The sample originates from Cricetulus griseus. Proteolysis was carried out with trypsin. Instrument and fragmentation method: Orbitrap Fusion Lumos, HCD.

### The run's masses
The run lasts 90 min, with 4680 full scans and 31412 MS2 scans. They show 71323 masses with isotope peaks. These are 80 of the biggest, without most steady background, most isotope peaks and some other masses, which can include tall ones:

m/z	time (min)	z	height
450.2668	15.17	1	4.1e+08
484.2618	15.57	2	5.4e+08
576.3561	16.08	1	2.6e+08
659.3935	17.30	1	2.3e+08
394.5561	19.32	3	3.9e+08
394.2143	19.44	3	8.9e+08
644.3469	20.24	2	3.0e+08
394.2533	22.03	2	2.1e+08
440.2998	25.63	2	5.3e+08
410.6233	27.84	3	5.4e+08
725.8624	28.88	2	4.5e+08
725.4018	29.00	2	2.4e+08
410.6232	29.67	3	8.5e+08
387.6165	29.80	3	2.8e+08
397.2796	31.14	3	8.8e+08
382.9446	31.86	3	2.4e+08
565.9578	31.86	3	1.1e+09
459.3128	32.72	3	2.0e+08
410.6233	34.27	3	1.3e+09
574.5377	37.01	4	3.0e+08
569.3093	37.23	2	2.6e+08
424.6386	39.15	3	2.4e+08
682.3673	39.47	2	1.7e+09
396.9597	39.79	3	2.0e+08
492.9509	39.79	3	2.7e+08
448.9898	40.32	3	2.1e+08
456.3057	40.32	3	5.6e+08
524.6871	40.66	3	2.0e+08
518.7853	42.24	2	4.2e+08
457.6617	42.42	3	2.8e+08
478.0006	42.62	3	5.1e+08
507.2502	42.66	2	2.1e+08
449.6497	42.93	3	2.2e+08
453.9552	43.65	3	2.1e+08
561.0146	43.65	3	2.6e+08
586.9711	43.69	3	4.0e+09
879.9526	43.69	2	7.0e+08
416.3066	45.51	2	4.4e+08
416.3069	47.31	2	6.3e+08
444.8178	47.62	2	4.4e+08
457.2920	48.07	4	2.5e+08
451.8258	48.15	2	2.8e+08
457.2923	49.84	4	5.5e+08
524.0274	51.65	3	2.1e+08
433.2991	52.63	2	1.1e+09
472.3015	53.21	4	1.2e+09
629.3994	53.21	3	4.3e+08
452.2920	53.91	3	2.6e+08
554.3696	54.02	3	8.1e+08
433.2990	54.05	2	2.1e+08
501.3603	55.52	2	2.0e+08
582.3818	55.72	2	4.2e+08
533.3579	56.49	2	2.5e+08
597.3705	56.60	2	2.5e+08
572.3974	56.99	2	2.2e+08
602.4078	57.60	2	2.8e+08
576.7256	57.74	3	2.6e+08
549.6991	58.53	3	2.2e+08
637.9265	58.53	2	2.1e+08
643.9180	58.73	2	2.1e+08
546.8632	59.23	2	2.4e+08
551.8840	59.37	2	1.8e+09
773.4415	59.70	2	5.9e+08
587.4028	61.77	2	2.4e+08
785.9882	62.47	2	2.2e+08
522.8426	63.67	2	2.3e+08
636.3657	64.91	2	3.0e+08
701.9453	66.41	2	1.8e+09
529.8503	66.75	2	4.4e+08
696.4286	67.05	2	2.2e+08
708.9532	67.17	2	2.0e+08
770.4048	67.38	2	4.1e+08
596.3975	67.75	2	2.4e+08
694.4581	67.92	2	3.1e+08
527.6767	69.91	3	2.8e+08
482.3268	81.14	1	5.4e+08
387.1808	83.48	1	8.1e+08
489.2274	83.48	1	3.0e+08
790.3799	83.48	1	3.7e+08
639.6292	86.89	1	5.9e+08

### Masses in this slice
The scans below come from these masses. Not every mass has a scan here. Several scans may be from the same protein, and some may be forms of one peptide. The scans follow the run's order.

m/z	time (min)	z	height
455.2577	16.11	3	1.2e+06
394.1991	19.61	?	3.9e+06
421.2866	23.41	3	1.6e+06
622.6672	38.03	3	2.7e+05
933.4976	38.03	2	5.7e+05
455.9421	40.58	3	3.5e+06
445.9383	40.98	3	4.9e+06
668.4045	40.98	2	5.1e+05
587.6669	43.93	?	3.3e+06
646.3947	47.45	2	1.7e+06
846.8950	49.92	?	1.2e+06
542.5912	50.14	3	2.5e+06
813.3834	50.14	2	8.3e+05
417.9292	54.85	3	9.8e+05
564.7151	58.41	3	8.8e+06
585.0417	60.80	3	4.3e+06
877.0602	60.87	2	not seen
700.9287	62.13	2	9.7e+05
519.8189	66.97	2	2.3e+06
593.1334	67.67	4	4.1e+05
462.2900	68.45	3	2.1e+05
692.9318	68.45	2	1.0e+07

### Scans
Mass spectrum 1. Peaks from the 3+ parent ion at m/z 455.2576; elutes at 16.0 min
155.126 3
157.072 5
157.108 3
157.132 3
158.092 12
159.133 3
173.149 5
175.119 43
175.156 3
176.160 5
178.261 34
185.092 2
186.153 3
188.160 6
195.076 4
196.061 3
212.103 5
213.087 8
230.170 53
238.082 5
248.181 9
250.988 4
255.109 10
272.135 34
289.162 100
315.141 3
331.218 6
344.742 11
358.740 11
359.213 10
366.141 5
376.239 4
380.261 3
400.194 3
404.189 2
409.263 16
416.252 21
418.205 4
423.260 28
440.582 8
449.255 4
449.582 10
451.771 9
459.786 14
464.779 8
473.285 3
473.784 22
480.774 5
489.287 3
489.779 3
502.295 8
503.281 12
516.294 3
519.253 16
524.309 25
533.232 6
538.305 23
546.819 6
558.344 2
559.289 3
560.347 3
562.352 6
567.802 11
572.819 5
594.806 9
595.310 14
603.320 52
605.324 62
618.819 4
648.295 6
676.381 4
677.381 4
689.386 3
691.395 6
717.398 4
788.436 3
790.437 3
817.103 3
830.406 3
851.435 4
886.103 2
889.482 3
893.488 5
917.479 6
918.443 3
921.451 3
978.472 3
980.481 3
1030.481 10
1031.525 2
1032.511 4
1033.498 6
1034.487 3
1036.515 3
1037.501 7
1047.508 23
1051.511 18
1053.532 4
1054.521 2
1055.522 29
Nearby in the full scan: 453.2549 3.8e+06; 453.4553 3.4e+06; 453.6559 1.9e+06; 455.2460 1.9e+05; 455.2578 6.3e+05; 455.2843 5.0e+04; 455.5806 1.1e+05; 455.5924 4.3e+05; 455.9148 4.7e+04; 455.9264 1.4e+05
Fragment ions:
mz,ion
175.119,y1
289.162,y2
418.205,y3
519.253,y4
648.295,y5
503.281,y6^2
359.213,b1
358.740,b2^2
423.260,b3^2
473.784,b4^2
538.305,b5^2
157.108,y1-18
158.092,y1-17
272.135,y2-17
400.194,y3-18
464.779,b4-18^2
331.218,a1
449.255,precursor-18^3
449.582,precursor-17^3
717.398,internal K(tmt)ETE
230.170,intact tag
Sequence: (tmt)-EK(tmt)ETENR
Confidence in the match: 0.99
Protein: Sodium/myo-inositol cotransporter (Slc5a3, G3GT66)

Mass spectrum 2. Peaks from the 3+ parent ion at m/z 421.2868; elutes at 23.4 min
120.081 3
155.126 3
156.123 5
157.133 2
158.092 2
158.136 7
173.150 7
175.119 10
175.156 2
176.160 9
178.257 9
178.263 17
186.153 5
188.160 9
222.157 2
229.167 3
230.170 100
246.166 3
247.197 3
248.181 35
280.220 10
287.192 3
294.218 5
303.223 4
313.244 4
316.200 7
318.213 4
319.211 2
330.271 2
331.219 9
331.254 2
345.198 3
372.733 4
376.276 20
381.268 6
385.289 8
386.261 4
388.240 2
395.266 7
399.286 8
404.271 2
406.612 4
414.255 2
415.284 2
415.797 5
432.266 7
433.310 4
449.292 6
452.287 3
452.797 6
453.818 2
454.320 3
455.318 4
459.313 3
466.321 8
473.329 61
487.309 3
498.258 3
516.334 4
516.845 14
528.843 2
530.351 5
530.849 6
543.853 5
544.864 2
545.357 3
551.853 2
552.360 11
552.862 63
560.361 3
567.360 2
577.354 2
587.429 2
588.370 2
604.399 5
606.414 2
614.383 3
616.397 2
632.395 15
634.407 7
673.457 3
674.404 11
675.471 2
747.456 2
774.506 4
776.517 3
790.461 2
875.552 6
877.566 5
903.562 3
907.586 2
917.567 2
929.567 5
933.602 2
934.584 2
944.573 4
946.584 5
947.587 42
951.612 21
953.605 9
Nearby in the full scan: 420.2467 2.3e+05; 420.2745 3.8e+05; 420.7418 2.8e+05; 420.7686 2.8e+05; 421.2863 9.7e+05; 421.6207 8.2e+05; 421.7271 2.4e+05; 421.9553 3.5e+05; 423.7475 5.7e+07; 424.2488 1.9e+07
Fragment ions: -
Sequence: none found

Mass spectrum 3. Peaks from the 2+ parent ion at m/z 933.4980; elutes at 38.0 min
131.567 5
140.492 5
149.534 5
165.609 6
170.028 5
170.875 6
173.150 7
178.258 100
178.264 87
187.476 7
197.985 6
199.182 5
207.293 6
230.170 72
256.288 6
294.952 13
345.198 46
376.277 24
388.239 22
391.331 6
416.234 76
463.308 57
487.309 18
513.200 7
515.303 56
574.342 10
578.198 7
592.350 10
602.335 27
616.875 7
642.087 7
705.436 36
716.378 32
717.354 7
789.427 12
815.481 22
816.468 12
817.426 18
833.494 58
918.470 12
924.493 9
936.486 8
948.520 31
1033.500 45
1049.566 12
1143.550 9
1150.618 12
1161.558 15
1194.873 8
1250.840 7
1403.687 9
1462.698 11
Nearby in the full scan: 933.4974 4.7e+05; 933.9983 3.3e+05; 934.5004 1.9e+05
Fragment ions:
mz,ion
376.277,y1
463.308,y2
592.350,y3
705.436,y4
833.494,y5
948.520,y6
1049.566,y7
1150.618,y8
345.198,b1
416.234,b2
515.303,b3
602.335,b4
716.378,b5
817.426,b6
918.470,b7
1033.500,b8
1161.558,b9
1403.687,b11
574.342,y3-18
815.481,y5-18
816.468,y5-17
1143.550,b9-18
388.239,a2
487.309,a3
789.427,a6
924.493,precursor-18^2
230.170,intact tag
Sequence: (tmt)-DAVSNTTN(deam)QLESK(tmt)
Confidence in the match: 0.99
Protein: Kinectin 1 (Ktn1, A0A8C2MDD5)

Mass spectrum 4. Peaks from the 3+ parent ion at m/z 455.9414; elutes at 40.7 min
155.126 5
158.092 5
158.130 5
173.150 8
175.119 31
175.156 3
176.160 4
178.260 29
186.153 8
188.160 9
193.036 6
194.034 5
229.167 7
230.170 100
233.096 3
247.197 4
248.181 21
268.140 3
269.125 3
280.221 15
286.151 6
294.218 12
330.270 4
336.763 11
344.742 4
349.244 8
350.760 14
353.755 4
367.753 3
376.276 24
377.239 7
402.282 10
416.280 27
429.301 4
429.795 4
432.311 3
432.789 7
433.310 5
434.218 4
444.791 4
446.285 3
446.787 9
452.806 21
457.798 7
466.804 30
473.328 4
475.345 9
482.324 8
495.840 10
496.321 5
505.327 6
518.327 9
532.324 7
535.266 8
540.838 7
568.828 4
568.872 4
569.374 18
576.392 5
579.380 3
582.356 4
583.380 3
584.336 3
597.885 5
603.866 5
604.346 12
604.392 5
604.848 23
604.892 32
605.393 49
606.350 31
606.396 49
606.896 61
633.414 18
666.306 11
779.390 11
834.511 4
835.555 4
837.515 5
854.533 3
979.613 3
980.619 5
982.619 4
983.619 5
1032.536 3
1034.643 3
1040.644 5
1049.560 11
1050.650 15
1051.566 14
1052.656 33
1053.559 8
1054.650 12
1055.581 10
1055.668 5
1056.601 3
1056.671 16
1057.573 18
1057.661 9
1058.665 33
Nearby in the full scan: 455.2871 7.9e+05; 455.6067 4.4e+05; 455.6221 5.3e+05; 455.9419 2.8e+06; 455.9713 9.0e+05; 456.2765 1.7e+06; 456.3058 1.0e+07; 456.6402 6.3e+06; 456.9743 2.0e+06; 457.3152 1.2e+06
Fragment ions:
mz,ion
175.119,y1
434.218,y3
535.266,y4
268.140,y4^2
666.306,y5
779.390,y6
294.218,b1^2
350.760,b2^2
416.280,b3^2
466.804,b4^2
532.324,b5^2
158.092,y1-17
286.151,y2-17
457.798,b4-18^2
230.170,intact tag
Sequence: (tmt)-K(tmt)LMTMQR
Confidence in the match: 0.99
Protein: Heterogeneous nuclear ribonucleoprotein H2 (Hnrnph2, G3H605)

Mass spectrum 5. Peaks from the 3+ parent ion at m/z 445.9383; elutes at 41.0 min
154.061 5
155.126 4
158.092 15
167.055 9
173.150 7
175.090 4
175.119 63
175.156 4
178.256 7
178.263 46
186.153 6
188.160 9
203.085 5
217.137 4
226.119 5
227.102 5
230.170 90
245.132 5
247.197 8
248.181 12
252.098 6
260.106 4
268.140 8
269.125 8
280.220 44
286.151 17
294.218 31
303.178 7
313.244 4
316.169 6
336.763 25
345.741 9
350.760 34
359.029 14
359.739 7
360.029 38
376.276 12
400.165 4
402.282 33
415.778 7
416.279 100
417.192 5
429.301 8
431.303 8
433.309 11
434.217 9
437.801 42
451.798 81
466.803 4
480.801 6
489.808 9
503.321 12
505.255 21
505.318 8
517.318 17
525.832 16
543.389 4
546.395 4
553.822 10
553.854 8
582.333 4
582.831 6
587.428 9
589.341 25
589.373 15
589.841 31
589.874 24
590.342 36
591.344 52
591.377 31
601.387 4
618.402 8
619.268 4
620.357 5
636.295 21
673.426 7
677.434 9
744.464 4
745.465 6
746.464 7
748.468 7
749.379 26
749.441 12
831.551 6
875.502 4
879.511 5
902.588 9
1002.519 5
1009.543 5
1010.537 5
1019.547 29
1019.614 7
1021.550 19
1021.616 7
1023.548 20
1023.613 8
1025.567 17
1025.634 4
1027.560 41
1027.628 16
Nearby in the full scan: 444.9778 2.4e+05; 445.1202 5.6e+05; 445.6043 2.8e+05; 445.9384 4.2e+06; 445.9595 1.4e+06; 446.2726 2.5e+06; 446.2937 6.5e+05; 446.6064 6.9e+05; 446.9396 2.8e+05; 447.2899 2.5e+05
Fragment ions:
mz,ion
175.119,y1
303.178,y2
434.217,y3
505.255,y4
636.295,y5
749.379,y6
587.428,b1
294.218,b1^2
350.760,b2^2
831.551,b3
416.279,b3^2
902.588,b4
451.798,b4^2
517.318,b5^2
158.092,y1-17
286.151,y2-17
417.192,y3-17
619.268,y5-17
316.169,internal LMA
230.170,intact tag
Sequence: (tmt)-K(tmt)LMAMQR
Confidence in the match: 0.99
Protein: a variant or close relative of Heterogeneous nuclear ribonucleoprotein H2 (Hnrnph2, G3H605)

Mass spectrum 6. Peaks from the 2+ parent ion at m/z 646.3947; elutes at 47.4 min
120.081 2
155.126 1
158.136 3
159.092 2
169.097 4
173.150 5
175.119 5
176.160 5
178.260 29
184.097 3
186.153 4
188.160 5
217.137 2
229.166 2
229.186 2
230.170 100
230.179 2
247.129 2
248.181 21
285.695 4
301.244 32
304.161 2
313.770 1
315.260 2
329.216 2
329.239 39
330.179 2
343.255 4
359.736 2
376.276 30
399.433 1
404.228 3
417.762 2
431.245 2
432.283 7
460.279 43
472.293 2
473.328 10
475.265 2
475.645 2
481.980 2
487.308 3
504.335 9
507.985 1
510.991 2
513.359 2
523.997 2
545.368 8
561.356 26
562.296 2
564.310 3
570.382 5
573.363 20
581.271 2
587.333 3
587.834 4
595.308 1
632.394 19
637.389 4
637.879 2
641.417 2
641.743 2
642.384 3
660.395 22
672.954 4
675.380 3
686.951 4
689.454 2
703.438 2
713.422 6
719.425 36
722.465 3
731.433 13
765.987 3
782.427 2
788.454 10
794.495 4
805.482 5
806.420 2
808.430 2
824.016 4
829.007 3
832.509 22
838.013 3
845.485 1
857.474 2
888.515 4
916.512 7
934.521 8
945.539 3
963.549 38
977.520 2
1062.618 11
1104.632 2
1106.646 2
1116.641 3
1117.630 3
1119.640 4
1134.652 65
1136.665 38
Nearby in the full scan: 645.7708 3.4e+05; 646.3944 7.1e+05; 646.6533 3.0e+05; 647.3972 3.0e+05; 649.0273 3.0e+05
Fragment ions:
mz,ion
376.276,y1
504.335,y2
561.356,y3
632.394,y4
719.425,y5
832.509,y6
963.549,y7
329.239,b1
460.279,b2
573.363,b3
660.395,b4
731.433,b5
788.454,b6
916.512,b7
487.308,y2-17
945.539,y7-18
642.384,b4-18
713.422,b5-18
301.244,a1
432.283,a2
545.368,a3
703.438,a5
888.515,a7
637.389,precursor-18^2
637.879,precursor-17^2
230.170,intact tag
Sequence: (tmt)-VMLSAGQK(tmt)
Confidence in the match: 0.99
Protein: Tensin-1 (A0A8C2MKQ4)

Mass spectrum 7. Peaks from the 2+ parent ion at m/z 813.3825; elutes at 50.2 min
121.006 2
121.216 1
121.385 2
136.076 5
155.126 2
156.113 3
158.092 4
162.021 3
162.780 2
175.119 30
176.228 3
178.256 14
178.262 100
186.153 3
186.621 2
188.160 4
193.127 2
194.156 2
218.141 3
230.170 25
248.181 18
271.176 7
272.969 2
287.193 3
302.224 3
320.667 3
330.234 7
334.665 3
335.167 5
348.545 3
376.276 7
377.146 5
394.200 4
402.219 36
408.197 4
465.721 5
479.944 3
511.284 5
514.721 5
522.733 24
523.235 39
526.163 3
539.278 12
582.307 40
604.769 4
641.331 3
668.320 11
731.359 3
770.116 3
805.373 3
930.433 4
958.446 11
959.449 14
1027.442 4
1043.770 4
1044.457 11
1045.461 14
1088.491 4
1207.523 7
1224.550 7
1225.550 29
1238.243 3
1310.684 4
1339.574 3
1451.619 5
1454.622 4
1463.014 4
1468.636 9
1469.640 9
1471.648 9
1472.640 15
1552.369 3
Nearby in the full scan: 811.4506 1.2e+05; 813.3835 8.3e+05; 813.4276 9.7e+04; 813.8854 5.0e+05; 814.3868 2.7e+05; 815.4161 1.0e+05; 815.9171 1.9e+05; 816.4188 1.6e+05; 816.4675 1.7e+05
Fragment ions:
mz,ion
175.119,y1
582.307,y4
958.446,y7
1224.550,y9
1339.574,y10
287.193,b1
402.219,b2
539.278,b3
668.320,b4
408.197,b5^2
1044.457,b7
522.733,b7^2
1207.523,b8
158.092,y1-17
271.176,y2-17
1027.442,b7-17
511.284,a3
377.146,internal FND
136.076,imm(Y)
230.170,intact tag
Sequence: (tmt)-GDHEFNDYMIR
Confidence in the match: 0.99
Protein: Cap-specific mRNA (nucleoside-2'-O-)-methyltransferase 1 (Cmtr1, G3HKE3)

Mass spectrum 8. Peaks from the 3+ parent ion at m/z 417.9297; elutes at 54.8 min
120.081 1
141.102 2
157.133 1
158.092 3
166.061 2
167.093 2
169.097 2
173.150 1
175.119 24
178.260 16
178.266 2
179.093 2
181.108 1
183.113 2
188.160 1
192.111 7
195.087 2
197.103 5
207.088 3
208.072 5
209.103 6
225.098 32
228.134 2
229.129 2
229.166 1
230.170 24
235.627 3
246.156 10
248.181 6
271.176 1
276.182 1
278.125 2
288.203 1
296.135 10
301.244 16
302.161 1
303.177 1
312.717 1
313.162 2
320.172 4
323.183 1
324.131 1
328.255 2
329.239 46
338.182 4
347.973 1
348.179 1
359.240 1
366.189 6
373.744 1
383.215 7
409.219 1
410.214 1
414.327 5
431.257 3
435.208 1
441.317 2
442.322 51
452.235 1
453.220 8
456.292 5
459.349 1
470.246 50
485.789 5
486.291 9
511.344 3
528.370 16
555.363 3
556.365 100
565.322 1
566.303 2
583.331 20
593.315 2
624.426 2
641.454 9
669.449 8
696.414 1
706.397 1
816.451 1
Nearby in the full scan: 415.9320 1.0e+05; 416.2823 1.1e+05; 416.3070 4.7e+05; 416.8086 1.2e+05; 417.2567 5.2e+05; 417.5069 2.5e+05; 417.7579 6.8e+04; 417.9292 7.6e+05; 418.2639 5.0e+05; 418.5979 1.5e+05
Fragment ions:
mz,ion
175.119,y1
246.156,y2
383.215,y3
192.111,y3^2
470.246,y4
235.627,y4^2
583.331,y5
696.414,y6
329.239,b1
442.322,b2
556.365,b3
669.449,b4
158.092,y1-17
229.129,y2-17
366.189,y3-17
452.235,y4-18
453.220,y4-17
565.322,y5-18
566.303,y5-17
301.244,a1
414.327,a2
528.370,a3
641.454,a4
181.108,internal HA-28
197.103,internal SH-28
207.088,internal SH-18
209.103,internal HA
225.098,internal SH
228.134,internal LN
278.125,internal SHA-18
296.135,internal SHA
320.172,internal ISH-18
338.182,internal ISH
409.219,internal ISHA
230.170,intact tag
Sequence: (tmt)-VLNIISHAR
Confidence in the match: 0.99
Protein: 39S ribosomal protein L37, mitochondrial (I79_001002, G3GTL7)

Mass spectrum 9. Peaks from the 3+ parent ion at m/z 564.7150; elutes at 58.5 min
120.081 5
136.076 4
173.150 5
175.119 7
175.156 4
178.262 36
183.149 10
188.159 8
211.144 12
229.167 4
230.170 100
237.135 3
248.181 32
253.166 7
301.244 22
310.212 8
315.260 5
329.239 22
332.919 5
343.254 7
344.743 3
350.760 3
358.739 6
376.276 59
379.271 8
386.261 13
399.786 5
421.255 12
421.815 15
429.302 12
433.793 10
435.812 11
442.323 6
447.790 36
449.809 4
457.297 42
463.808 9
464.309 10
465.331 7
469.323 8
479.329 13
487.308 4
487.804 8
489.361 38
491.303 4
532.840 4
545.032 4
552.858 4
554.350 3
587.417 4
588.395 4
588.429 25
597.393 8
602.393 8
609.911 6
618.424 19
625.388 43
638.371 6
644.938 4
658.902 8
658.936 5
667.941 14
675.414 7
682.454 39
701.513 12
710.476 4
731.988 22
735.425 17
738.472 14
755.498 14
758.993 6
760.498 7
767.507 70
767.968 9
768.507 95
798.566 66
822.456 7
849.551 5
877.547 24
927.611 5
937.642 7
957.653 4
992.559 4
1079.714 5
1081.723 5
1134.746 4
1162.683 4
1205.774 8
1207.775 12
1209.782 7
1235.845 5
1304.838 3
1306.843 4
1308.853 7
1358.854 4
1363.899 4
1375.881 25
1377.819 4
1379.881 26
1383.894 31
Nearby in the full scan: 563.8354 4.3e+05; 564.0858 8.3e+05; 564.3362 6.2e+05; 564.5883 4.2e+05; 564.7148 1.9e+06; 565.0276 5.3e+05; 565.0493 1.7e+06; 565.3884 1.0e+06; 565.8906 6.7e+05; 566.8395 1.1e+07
Fragment ions:
mz,ion
376.276,y1
489.361,y2
588.429,y3
701.513,y4
798.566,y5
399.786,y5^2
1235.845,y9
618.424,y9^2
1363.899,y11
682.454,y11^2
329.239,b1
386.261,b2
457.297,b3
554.350,b4
625.388,b5
738.472,b6
447.790,b7^2
552.858,b9^2
602.393,b10^2
658.936,b11^2
937.642,y6-17
469.323,y6-17^2
609.911,y9-17^2
877.547,b7-17
487.308,b8-18^2
487.804,b8-17^2
301.244,a1
429.302,a3
597.393,a5
710.476,a6
310.212,internal PLV
230.170,intact tag
Sequence: (tmt)-VGAPALRPLVIK(tmt)
Confidence in the match: 0.99
Protein: CCAAT/enhancer-binding protein alpha (LOC113837181, A0A9J7GJI5)

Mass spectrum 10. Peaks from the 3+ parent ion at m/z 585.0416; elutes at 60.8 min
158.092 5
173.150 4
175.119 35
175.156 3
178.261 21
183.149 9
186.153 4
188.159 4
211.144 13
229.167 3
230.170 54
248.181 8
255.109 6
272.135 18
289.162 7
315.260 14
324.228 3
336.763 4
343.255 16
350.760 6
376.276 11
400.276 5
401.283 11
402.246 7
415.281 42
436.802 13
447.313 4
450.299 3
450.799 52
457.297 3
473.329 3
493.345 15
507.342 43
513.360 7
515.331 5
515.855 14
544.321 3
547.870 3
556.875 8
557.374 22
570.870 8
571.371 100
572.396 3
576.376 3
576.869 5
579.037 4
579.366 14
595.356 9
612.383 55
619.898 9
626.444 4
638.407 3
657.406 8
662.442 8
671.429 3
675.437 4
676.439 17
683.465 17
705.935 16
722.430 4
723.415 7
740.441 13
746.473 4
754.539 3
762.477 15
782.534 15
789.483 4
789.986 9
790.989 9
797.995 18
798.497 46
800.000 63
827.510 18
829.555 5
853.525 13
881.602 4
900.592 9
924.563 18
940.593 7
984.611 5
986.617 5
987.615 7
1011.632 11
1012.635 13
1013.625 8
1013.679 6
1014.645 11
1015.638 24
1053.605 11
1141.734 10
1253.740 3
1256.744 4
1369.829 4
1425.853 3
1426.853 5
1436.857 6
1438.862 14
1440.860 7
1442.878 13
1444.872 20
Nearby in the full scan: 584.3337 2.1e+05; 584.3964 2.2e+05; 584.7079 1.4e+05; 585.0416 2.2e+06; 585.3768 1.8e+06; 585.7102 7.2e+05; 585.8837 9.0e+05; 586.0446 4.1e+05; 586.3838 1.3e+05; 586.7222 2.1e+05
Fragment ions:
mz,ion
175.119,y1
289.162,y2
402.246,y3
515.331,y4
612.383,y5
740.441,y6
853.525,y7
924.563,y8
1053.605,y9
705.935,y10^2
343.255,b1
350.760,b2^2
829.555,b3
415.281,b3^2
900.592,b4
450.799,b4^2
1013.679,b5
507.342,b5^2
1141.734,b6
571.371,b6^2
619.898,b7^2
676.439,b8^2
158.092,y1-17
272.135,y2-17
595.356,y5-17
723.415,y6-17
315.260,a1
579.037,precursor-18^3
579.366,precursor-17^3
183.149,internal PL-28
211.144,internal PL
324.228,internal PLI
671.429,internal K(tmt)EAL
230.170,intact tag
Sequence: (tmt)-LK(tmt)EALQPLINR
Confidence in the match: 0.99
Protein: Dedicator of cytokinesis 7 (Dock7, A0A8C2MF64)
Probable second peptide in the scan: (tmt)-LGIIGVVNR, charge 2, m/z 585.38; its peaks: b2 400.276, b3 513.360, y5 544.321, b4 626.444, y6 657.406, b5 683.465, b6 782.534, y8 827.510, b7 881.602

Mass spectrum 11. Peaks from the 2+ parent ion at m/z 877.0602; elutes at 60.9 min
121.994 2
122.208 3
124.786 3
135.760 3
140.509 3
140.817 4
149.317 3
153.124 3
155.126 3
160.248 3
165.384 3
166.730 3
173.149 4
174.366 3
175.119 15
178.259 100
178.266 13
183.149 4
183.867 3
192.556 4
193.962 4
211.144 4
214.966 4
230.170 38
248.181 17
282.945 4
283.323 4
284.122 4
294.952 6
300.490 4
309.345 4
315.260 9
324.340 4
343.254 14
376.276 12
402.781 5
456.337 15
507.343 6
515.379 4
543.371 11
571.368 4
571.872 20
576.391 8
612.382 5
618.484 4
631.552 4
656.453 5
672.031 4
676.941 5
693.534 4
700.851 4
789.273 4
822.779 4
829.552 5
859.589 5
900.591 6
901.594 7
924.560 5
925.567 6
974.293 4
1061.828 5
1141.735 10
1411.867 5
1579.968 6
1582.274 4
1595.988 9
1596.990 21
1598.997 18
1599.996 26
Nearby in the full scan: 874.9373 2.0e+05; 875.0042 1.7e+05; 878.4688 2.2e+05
The same neutral mass as scan 10, in a different charge state and at about the same time. Recurring here: that scan's b3, b4, b5^2, b6, b6^2, y1, y5 and y8.
Fragment ions:
mz,ion
175.119,y1
612.382,y5
924.560,y8
343.254,b1
829.552,b3
900.591,b4
507.343,b5^2
1141.735,b6
571.368,b6^2
315.260,a1
230.170,intact tag
Sequence: (tmt)-LK(tmt)EALQPLINR
Confidence in the match: 0.90
Protein: Dedicator of cytokinesis 7 (Dock7, A0A8C2MF64)

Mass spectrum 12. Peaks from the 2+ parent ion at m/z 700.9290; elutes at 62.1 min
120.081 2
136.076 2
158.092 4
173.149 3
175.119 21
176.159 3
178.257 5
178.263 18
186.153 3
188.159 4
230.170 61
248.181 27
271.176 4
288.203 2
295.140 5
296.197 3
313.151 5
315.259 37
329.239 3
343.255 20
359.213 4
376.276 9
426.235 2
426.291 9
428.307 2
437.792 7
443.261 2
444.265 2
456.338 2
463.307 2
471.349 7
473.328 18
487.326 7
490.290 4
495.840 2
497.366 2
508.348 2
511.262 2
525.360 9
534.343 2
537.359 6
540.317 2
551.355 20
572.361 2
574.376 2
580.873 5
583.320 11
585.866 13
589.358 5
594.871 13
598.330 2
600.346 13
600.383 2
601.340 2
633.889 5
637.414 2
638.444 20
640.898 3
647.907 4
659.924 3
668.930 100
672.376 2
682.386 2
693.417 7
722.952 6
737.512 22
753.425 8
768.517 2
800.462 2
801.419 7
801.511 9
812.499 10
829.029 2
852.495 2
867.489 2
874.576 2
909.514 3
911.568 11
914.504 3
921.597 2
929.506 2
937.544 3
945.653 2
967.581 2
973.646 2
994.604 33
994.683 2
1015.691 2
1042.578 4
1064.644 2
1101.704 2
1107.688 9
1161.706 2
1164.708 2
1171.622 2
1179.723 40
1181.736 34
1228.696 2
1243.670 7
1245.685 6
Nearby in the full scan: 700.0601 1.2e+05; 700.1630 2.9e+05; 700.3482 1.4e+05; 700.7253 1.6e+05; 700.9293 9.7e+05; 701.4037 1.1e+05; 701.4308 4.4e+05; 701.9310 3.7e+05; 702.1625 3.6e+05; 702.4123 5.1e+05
Fragment ions:
mz,ion
175.119,y1
288.203,y2
600.346,y5
812.499,y7
911.568,y8
343.255,b1
490.290,b2
589.358,b3
801.511,b5
158.092,y1-17
271.176,y2-17
583.320,y5-17
682.386,y6-17
994.604,y9-64
426.291,b2-64
525.360,b3-64
638.444,b4-64
737.512,b5-64
921.597,b7-64
967.581,b7-18
315.259,a1
668.930,precursor-64^2
230.170,intact tag
Sequence: (tmt)-IM(ox)VLVPSQLR
Confidence in the match: 0.99
Protein: Murinoglobulin-1-like isoform X2 (LOC100772039, A0A9J7H742)

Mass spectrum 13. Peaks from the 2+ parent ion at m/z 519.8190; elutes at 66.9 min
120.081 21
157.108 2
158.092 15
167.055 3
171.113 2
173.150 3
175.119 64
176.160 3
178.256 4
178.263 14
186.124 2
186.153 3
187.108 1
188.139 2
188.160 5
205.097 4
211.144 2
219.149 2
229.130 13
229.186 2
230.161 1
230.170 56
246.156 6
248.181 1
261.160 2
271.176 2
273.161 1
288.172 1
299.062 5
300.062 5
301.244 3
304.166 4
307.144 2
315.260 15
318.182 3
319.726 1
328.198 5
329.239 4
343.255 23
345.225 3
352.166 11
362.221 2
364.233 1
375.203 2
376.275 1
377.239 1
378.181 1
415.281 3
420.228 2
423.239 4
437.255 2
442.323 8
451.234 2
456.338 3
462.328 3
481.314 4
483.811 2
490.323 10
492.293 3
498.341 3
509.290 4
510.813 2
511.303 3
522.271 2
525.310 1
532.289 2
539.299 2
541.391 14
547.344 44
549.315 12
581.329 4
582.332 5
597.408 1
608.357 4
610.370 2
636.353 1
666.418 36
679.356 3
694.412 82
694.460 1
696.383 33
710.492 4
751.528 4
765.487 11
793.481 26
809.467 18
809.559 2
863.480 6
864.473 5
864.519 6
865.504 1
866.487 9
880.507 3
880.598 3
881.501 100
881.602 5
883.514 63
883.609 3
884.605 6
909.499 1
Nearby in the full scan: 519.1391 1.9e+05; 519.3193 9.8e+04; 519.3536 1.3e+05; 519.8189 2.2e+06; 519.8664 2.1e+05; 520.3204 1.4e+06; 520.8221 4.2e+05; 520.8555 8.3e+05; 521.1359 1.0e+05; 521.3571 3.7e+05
Fragment ions:
mz,ion
175.119,y1
246.156,y2
345.225,y3
492.293,y4
549.315,y5
696.383,y6
343.255,b1
490.323,b2
547.344,b3
694.412,b4
793.481,b5
864.519,b6
157.108,y1-18
158.092,y1-17
229.130,y2-17
328.198,y3-17
532.289,y5-17
679.356,y6-17
315.260,a1
462.328,a2
666.418,a4
765.487,a5
510.813,precursor-18^2
511.303,precursor-17^2
171.113,internal VA
205.097,internal FG
304.166,internal GFV
318.182,internal FVA
352.166,internal FGF
375.203,internal GFVA
451.234,internal FGFV
120.081,imm(F)
230.170,intact tag
Sequence: (tmt)-LFGFVAR
Confidence in the match: 0.99
Protein: Tensin-1 (A0A8C2MKQ4)

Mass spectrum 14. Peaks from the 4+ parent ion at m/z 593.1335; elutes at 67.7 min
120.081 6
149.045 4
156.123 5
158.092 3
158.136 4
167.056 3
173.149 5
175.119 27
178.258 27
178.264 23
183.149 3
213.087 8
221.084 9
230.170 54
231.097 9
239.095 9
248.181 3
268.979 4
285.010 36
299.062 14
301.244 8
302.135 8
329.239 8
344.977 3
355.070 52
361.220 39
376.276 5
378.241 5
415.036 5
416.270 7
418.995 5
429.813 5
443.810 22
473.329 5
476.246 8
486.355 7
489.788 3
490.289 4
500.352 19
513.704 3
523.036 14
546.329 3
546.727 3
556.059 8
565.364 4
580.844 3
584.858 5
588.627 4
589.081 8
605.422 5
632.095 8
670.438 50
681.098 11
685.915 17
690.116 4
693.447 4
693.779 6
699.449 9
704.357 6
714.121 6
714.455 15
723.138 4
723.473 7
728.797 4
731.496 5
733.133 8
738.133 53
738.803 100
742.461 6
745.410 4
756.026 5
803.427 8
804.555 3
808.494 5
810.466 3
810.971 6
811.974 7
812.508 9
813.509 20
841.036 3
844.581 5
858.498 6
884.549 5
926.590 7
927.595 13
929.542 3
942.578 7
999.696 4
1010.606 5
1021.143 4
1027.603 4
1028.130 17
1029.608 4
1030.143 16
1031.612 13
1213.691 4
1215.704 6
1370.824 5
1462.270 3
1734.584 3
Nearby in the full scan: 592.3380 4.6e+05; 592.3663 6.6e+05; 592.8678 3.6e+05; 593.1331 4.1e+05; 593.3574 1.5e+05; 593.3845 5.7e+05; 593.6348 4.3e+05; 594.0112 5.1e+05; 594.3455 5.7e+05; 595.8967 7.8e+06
Fragment ions:
mz,ion
175.119,y1
361.220,y3
476.246,y4
704.357,y6
803.427,y7
580.844,y8^2
1370.824,y10
685.915,y10^2
742.461,y11^2
1021.143,y14^2
681.098,y14^3
329.239,b1
416.270,b2
443.810,b4^2
999.696,b5
500.352,b5^2
605.422,b7^2
523.036,b8^3
556.059,b9^3
589.081,b10^3
632.095,b11^3
670.438,b12^3
699.449,b13^3
158.092,y1-17
301.244,a1
588.627,precursor-18^4
302.135,internal DSV
230.170,intact tag
Sequence: (tmt)-VSLK(tmt)LPLK(tmt)VVEDSVR
Confidence in the match: 0.99
Protein: Murinoglobulin-1-like isoform X2 (LOC100772039, A0A9J7H742)

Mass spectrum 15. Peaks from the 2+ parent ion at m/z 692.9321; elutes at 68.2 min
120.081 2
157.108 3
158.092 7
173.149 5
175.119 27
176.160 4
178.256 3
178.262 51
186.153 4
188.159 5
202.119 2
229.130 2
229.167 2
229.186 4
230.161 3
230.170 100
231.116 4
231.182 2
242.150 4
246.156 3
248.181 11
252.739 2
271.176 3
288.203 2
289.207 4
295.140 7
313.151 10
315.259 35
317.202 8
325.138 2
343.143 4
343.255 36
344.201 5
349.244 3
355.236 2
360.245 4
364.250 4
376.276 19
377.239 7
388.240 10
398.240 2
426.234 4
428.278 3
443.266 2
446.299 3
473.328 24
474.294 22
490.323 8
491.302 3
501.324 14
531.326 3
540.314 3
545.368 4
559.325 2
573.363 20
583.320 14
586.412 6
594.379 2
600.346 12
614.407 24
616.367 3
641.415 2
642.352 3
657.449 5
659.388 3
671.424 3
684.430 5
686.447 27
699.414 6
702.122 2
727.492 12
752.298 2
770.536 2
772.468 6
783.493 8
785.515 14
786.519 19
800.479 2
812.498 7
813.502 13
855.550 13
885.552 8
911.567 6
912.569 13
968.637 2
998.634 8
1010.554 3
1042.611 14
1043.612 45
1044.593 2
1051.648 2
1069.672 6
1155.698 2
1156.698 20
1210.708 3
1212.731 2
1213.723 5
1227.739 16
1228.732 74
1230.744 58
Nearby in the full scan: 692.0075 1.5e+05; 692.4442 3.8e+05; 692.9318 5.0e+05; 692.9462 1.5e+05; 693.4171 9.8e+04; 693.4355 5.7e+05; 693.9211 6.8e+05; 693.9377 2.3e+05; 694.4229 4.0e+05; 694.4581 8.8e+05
Against scan 12, the neutral mass is about 15.99 Da lighter. The peaks in common include that scan's b1, y1, y2, y5, y7 and y8. Moved by the same mass: scan 12's b2 to 474.294, b3 to 573.363, b5 to 785.515.
Fragment ions:
mz,ion
175.119,y1
288.203,y2
600.346,y5
699.414,y6
812.498,y7
911.567,y8
1042.611,y9
343.255,b1
474.294,b2
573.363,b3
686.447,b4
785.515,b5
157.108,y1-18
158.092,y1-17
271.176,y2-17
583.320,y5-17
398.240,y7-17^2
315.259,a1
446.299,a2
545.368,a3
295.140,internal PSQ-18
313.151,internal PSQ
344.201,internal MVL
426.234,internal PSQL
443.266,internal MVLV
230.170,intact tag
Sequence: (tmt)-IMVLVPSQLR
Confidence in the match: 0.99
Protein: Murinoglobulin-1-like isoform X2 (LOC100772039, A0A9J7H742)

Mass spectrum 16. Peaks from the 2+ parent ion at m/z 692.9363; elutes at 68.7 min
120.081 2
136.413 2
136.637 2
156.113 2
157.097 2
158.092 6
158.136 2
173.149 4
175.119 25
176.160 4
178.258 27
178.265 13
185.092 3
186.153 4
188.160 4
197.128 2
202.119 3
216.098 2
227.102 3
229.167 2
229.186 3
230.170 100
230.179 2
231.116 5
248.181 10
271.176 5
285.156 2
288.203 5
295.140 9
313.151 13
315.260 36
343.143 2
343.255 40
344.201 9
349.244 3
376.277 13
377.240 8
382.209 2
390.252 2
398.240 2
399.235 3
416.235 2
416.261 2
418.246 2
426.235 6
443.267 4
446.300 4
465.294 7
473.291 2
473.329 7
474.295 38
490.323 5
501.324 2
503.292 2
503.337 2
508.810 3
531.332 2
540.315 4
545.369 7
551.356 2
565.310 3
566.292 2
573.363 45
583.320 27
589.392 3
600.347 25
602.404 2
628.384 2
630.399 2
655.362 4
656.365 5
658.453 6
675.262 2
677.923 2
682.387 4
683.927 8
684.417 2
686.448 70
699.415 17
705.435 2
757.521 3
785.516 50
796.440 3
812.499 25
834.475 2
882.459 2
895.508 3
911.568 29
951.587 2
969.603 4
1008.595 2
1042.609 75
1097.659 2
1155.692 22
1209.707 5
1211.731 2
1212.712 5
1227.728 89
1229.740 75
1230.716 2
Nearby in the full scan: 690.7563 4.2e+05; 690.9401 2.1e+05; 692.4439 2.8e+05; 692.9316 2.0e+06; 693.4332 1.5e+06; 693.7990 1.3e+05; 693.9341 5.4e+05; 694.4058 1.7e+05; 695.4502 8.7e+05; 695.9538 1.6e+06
Same precursor as scan 15 and at about the same time. The peaks in common include that scan's b5, y1, y2, y5, y6, y7, y8 and y9.
Fragment ions:
mz,ion
175.119,y1
288.203,y2
416.261,y3
503.292,y4
600.347,y5
699.415,y6
812.499,y7
911.568,y8
1042.609,y9
343.255,b1
474.295,b2
573.363,b3
686.448,b4
785.516,b5
969.603,b7
1097.659,b8
158.092,y1-17
271.176,y2-17
399.235,y3-17
583.320,y5-17
682.387,y6-17
398.240,y7-17^2
951.587,b7-18
315.260,a1
446.300,a2
545.369,a3
658.453,a4
757.521,a5
683.927,precursor-18^2
684.417,precursor-17^2
157.097,internal PS-28
185.092,internal PS
197.128,internal VP
216.098,internal SQ
231.116,internal MV
295.140,internal PSQ-18
313.151,internal PSQ
344.201,internal MVL
426.235,internal PSQL
443.267,internal MVLV
230.170,intact tag
Sequence: (tmt)-IMVLVPSQLR
Confidence in the match: 0.90
Protein: Murinoglobulin-1-like isoform X2 (LOC100772039, A0A9J7H742)

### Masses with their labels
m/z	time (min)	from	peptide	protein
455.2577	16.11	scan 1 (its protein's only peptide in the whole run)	(tmt)-EK(tmt)ETENR	Slc5a3 (rests on one peptide)
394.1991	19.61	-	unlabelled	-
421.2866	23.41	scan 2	unlabelled	-
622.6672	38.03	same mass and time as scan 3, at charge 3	(tmt)-DAVSNTTN(deam)QLESK(tmt)	Ktn1
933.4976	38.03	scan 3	(tmt)-DAVSNTTN(deam)QLESK(tmt)	Ktn1
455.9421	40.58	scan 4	(tmt)-K(tmt)LMTMQR	Hnrnph2
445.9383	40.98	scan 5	(tmt)-K(tmt)LMAMQR	a variant or close relative of Hnrnph2
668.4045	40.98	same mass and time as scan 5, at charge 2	(tmt)-K(tmt)LMAMQR	a variant or close relative of Hnrnph2
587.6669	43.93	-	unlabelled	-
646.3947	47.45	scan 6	(tmt)-VMLSAGQK(tmt)	Tensin-1 (A0A8C2MKQ4)
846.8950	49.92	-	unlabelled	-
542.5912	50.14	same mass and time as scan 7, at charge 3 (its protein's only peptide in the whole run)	(tmt)-GDHEFNDYMIR	Cmtr1 (rests on one peptide)
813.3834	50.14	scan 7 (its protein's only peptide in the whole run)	(tmt)-GDHEFNDYMIR	Cmtr1 (rests on one peptide)
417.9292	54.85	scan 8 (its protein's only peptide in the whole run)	(tmt)-VLNIISHAR	39S ribosomal protein L37, mitochondrial (G3GTL7) (rests on one peptide)
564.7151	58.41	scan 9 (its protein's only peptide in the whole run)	(tmt)-VGAPALRPLVIK(tmt)	CCAAT/enhancer-binding protein alpha (A0A9J7GJI5) (rests on one peptide)
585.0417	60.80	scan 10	(tmt)-LK(tmt)EALQPLINR	Dock7
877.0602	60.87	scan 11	(tmt)-LK(tmt)EALQPLINR	Dock7
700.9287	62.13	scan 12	(tmt)-IM(ox)VLVPSQLR	Murinoglobulin-1-like isoform X2 (A0A9J7H742)
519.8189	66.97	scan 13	(tmt)-LFGFVAR	Tensin-1 (A0A8C2MKQ4)
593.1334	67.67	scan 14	(tmt)-VSLK(tmt)LPLK(tmt)VVEDSVR	Murinoglobulin-1-like isoform X2 (A0A9J7H742)
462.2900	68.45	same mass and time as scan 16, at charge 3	(tmt)-IMVLVPSQLR	Murinoglobulin-1-like isoform X2 (A0A9J7H742)
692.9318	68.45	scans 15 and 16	(tmt)-IMVLVPSQLR	Murinoglobulin-1-like isoform X2 (A0A9J7H742)

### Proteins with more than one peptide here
- Scans 4 and 5: 2 peptides of Heterogeneous nuclear ribonucleoprotein H2 (Hnrnph2, G3H605) or of its close relatives.
- Scans 6 and 13: 2 peptides of Tensin-1 (A0A8C2MKQ4). These scans cover residues 1842-1848 and 1880-1887 of its 1888 residues.
- Scans 12, 14, 15 and 16: 2 peptides of Murinoglobulin-1-like isoform X2 (LOC100772039, A0A9J7H742). These scans cover residues 36-45 and 930-944 of its 1494 residues.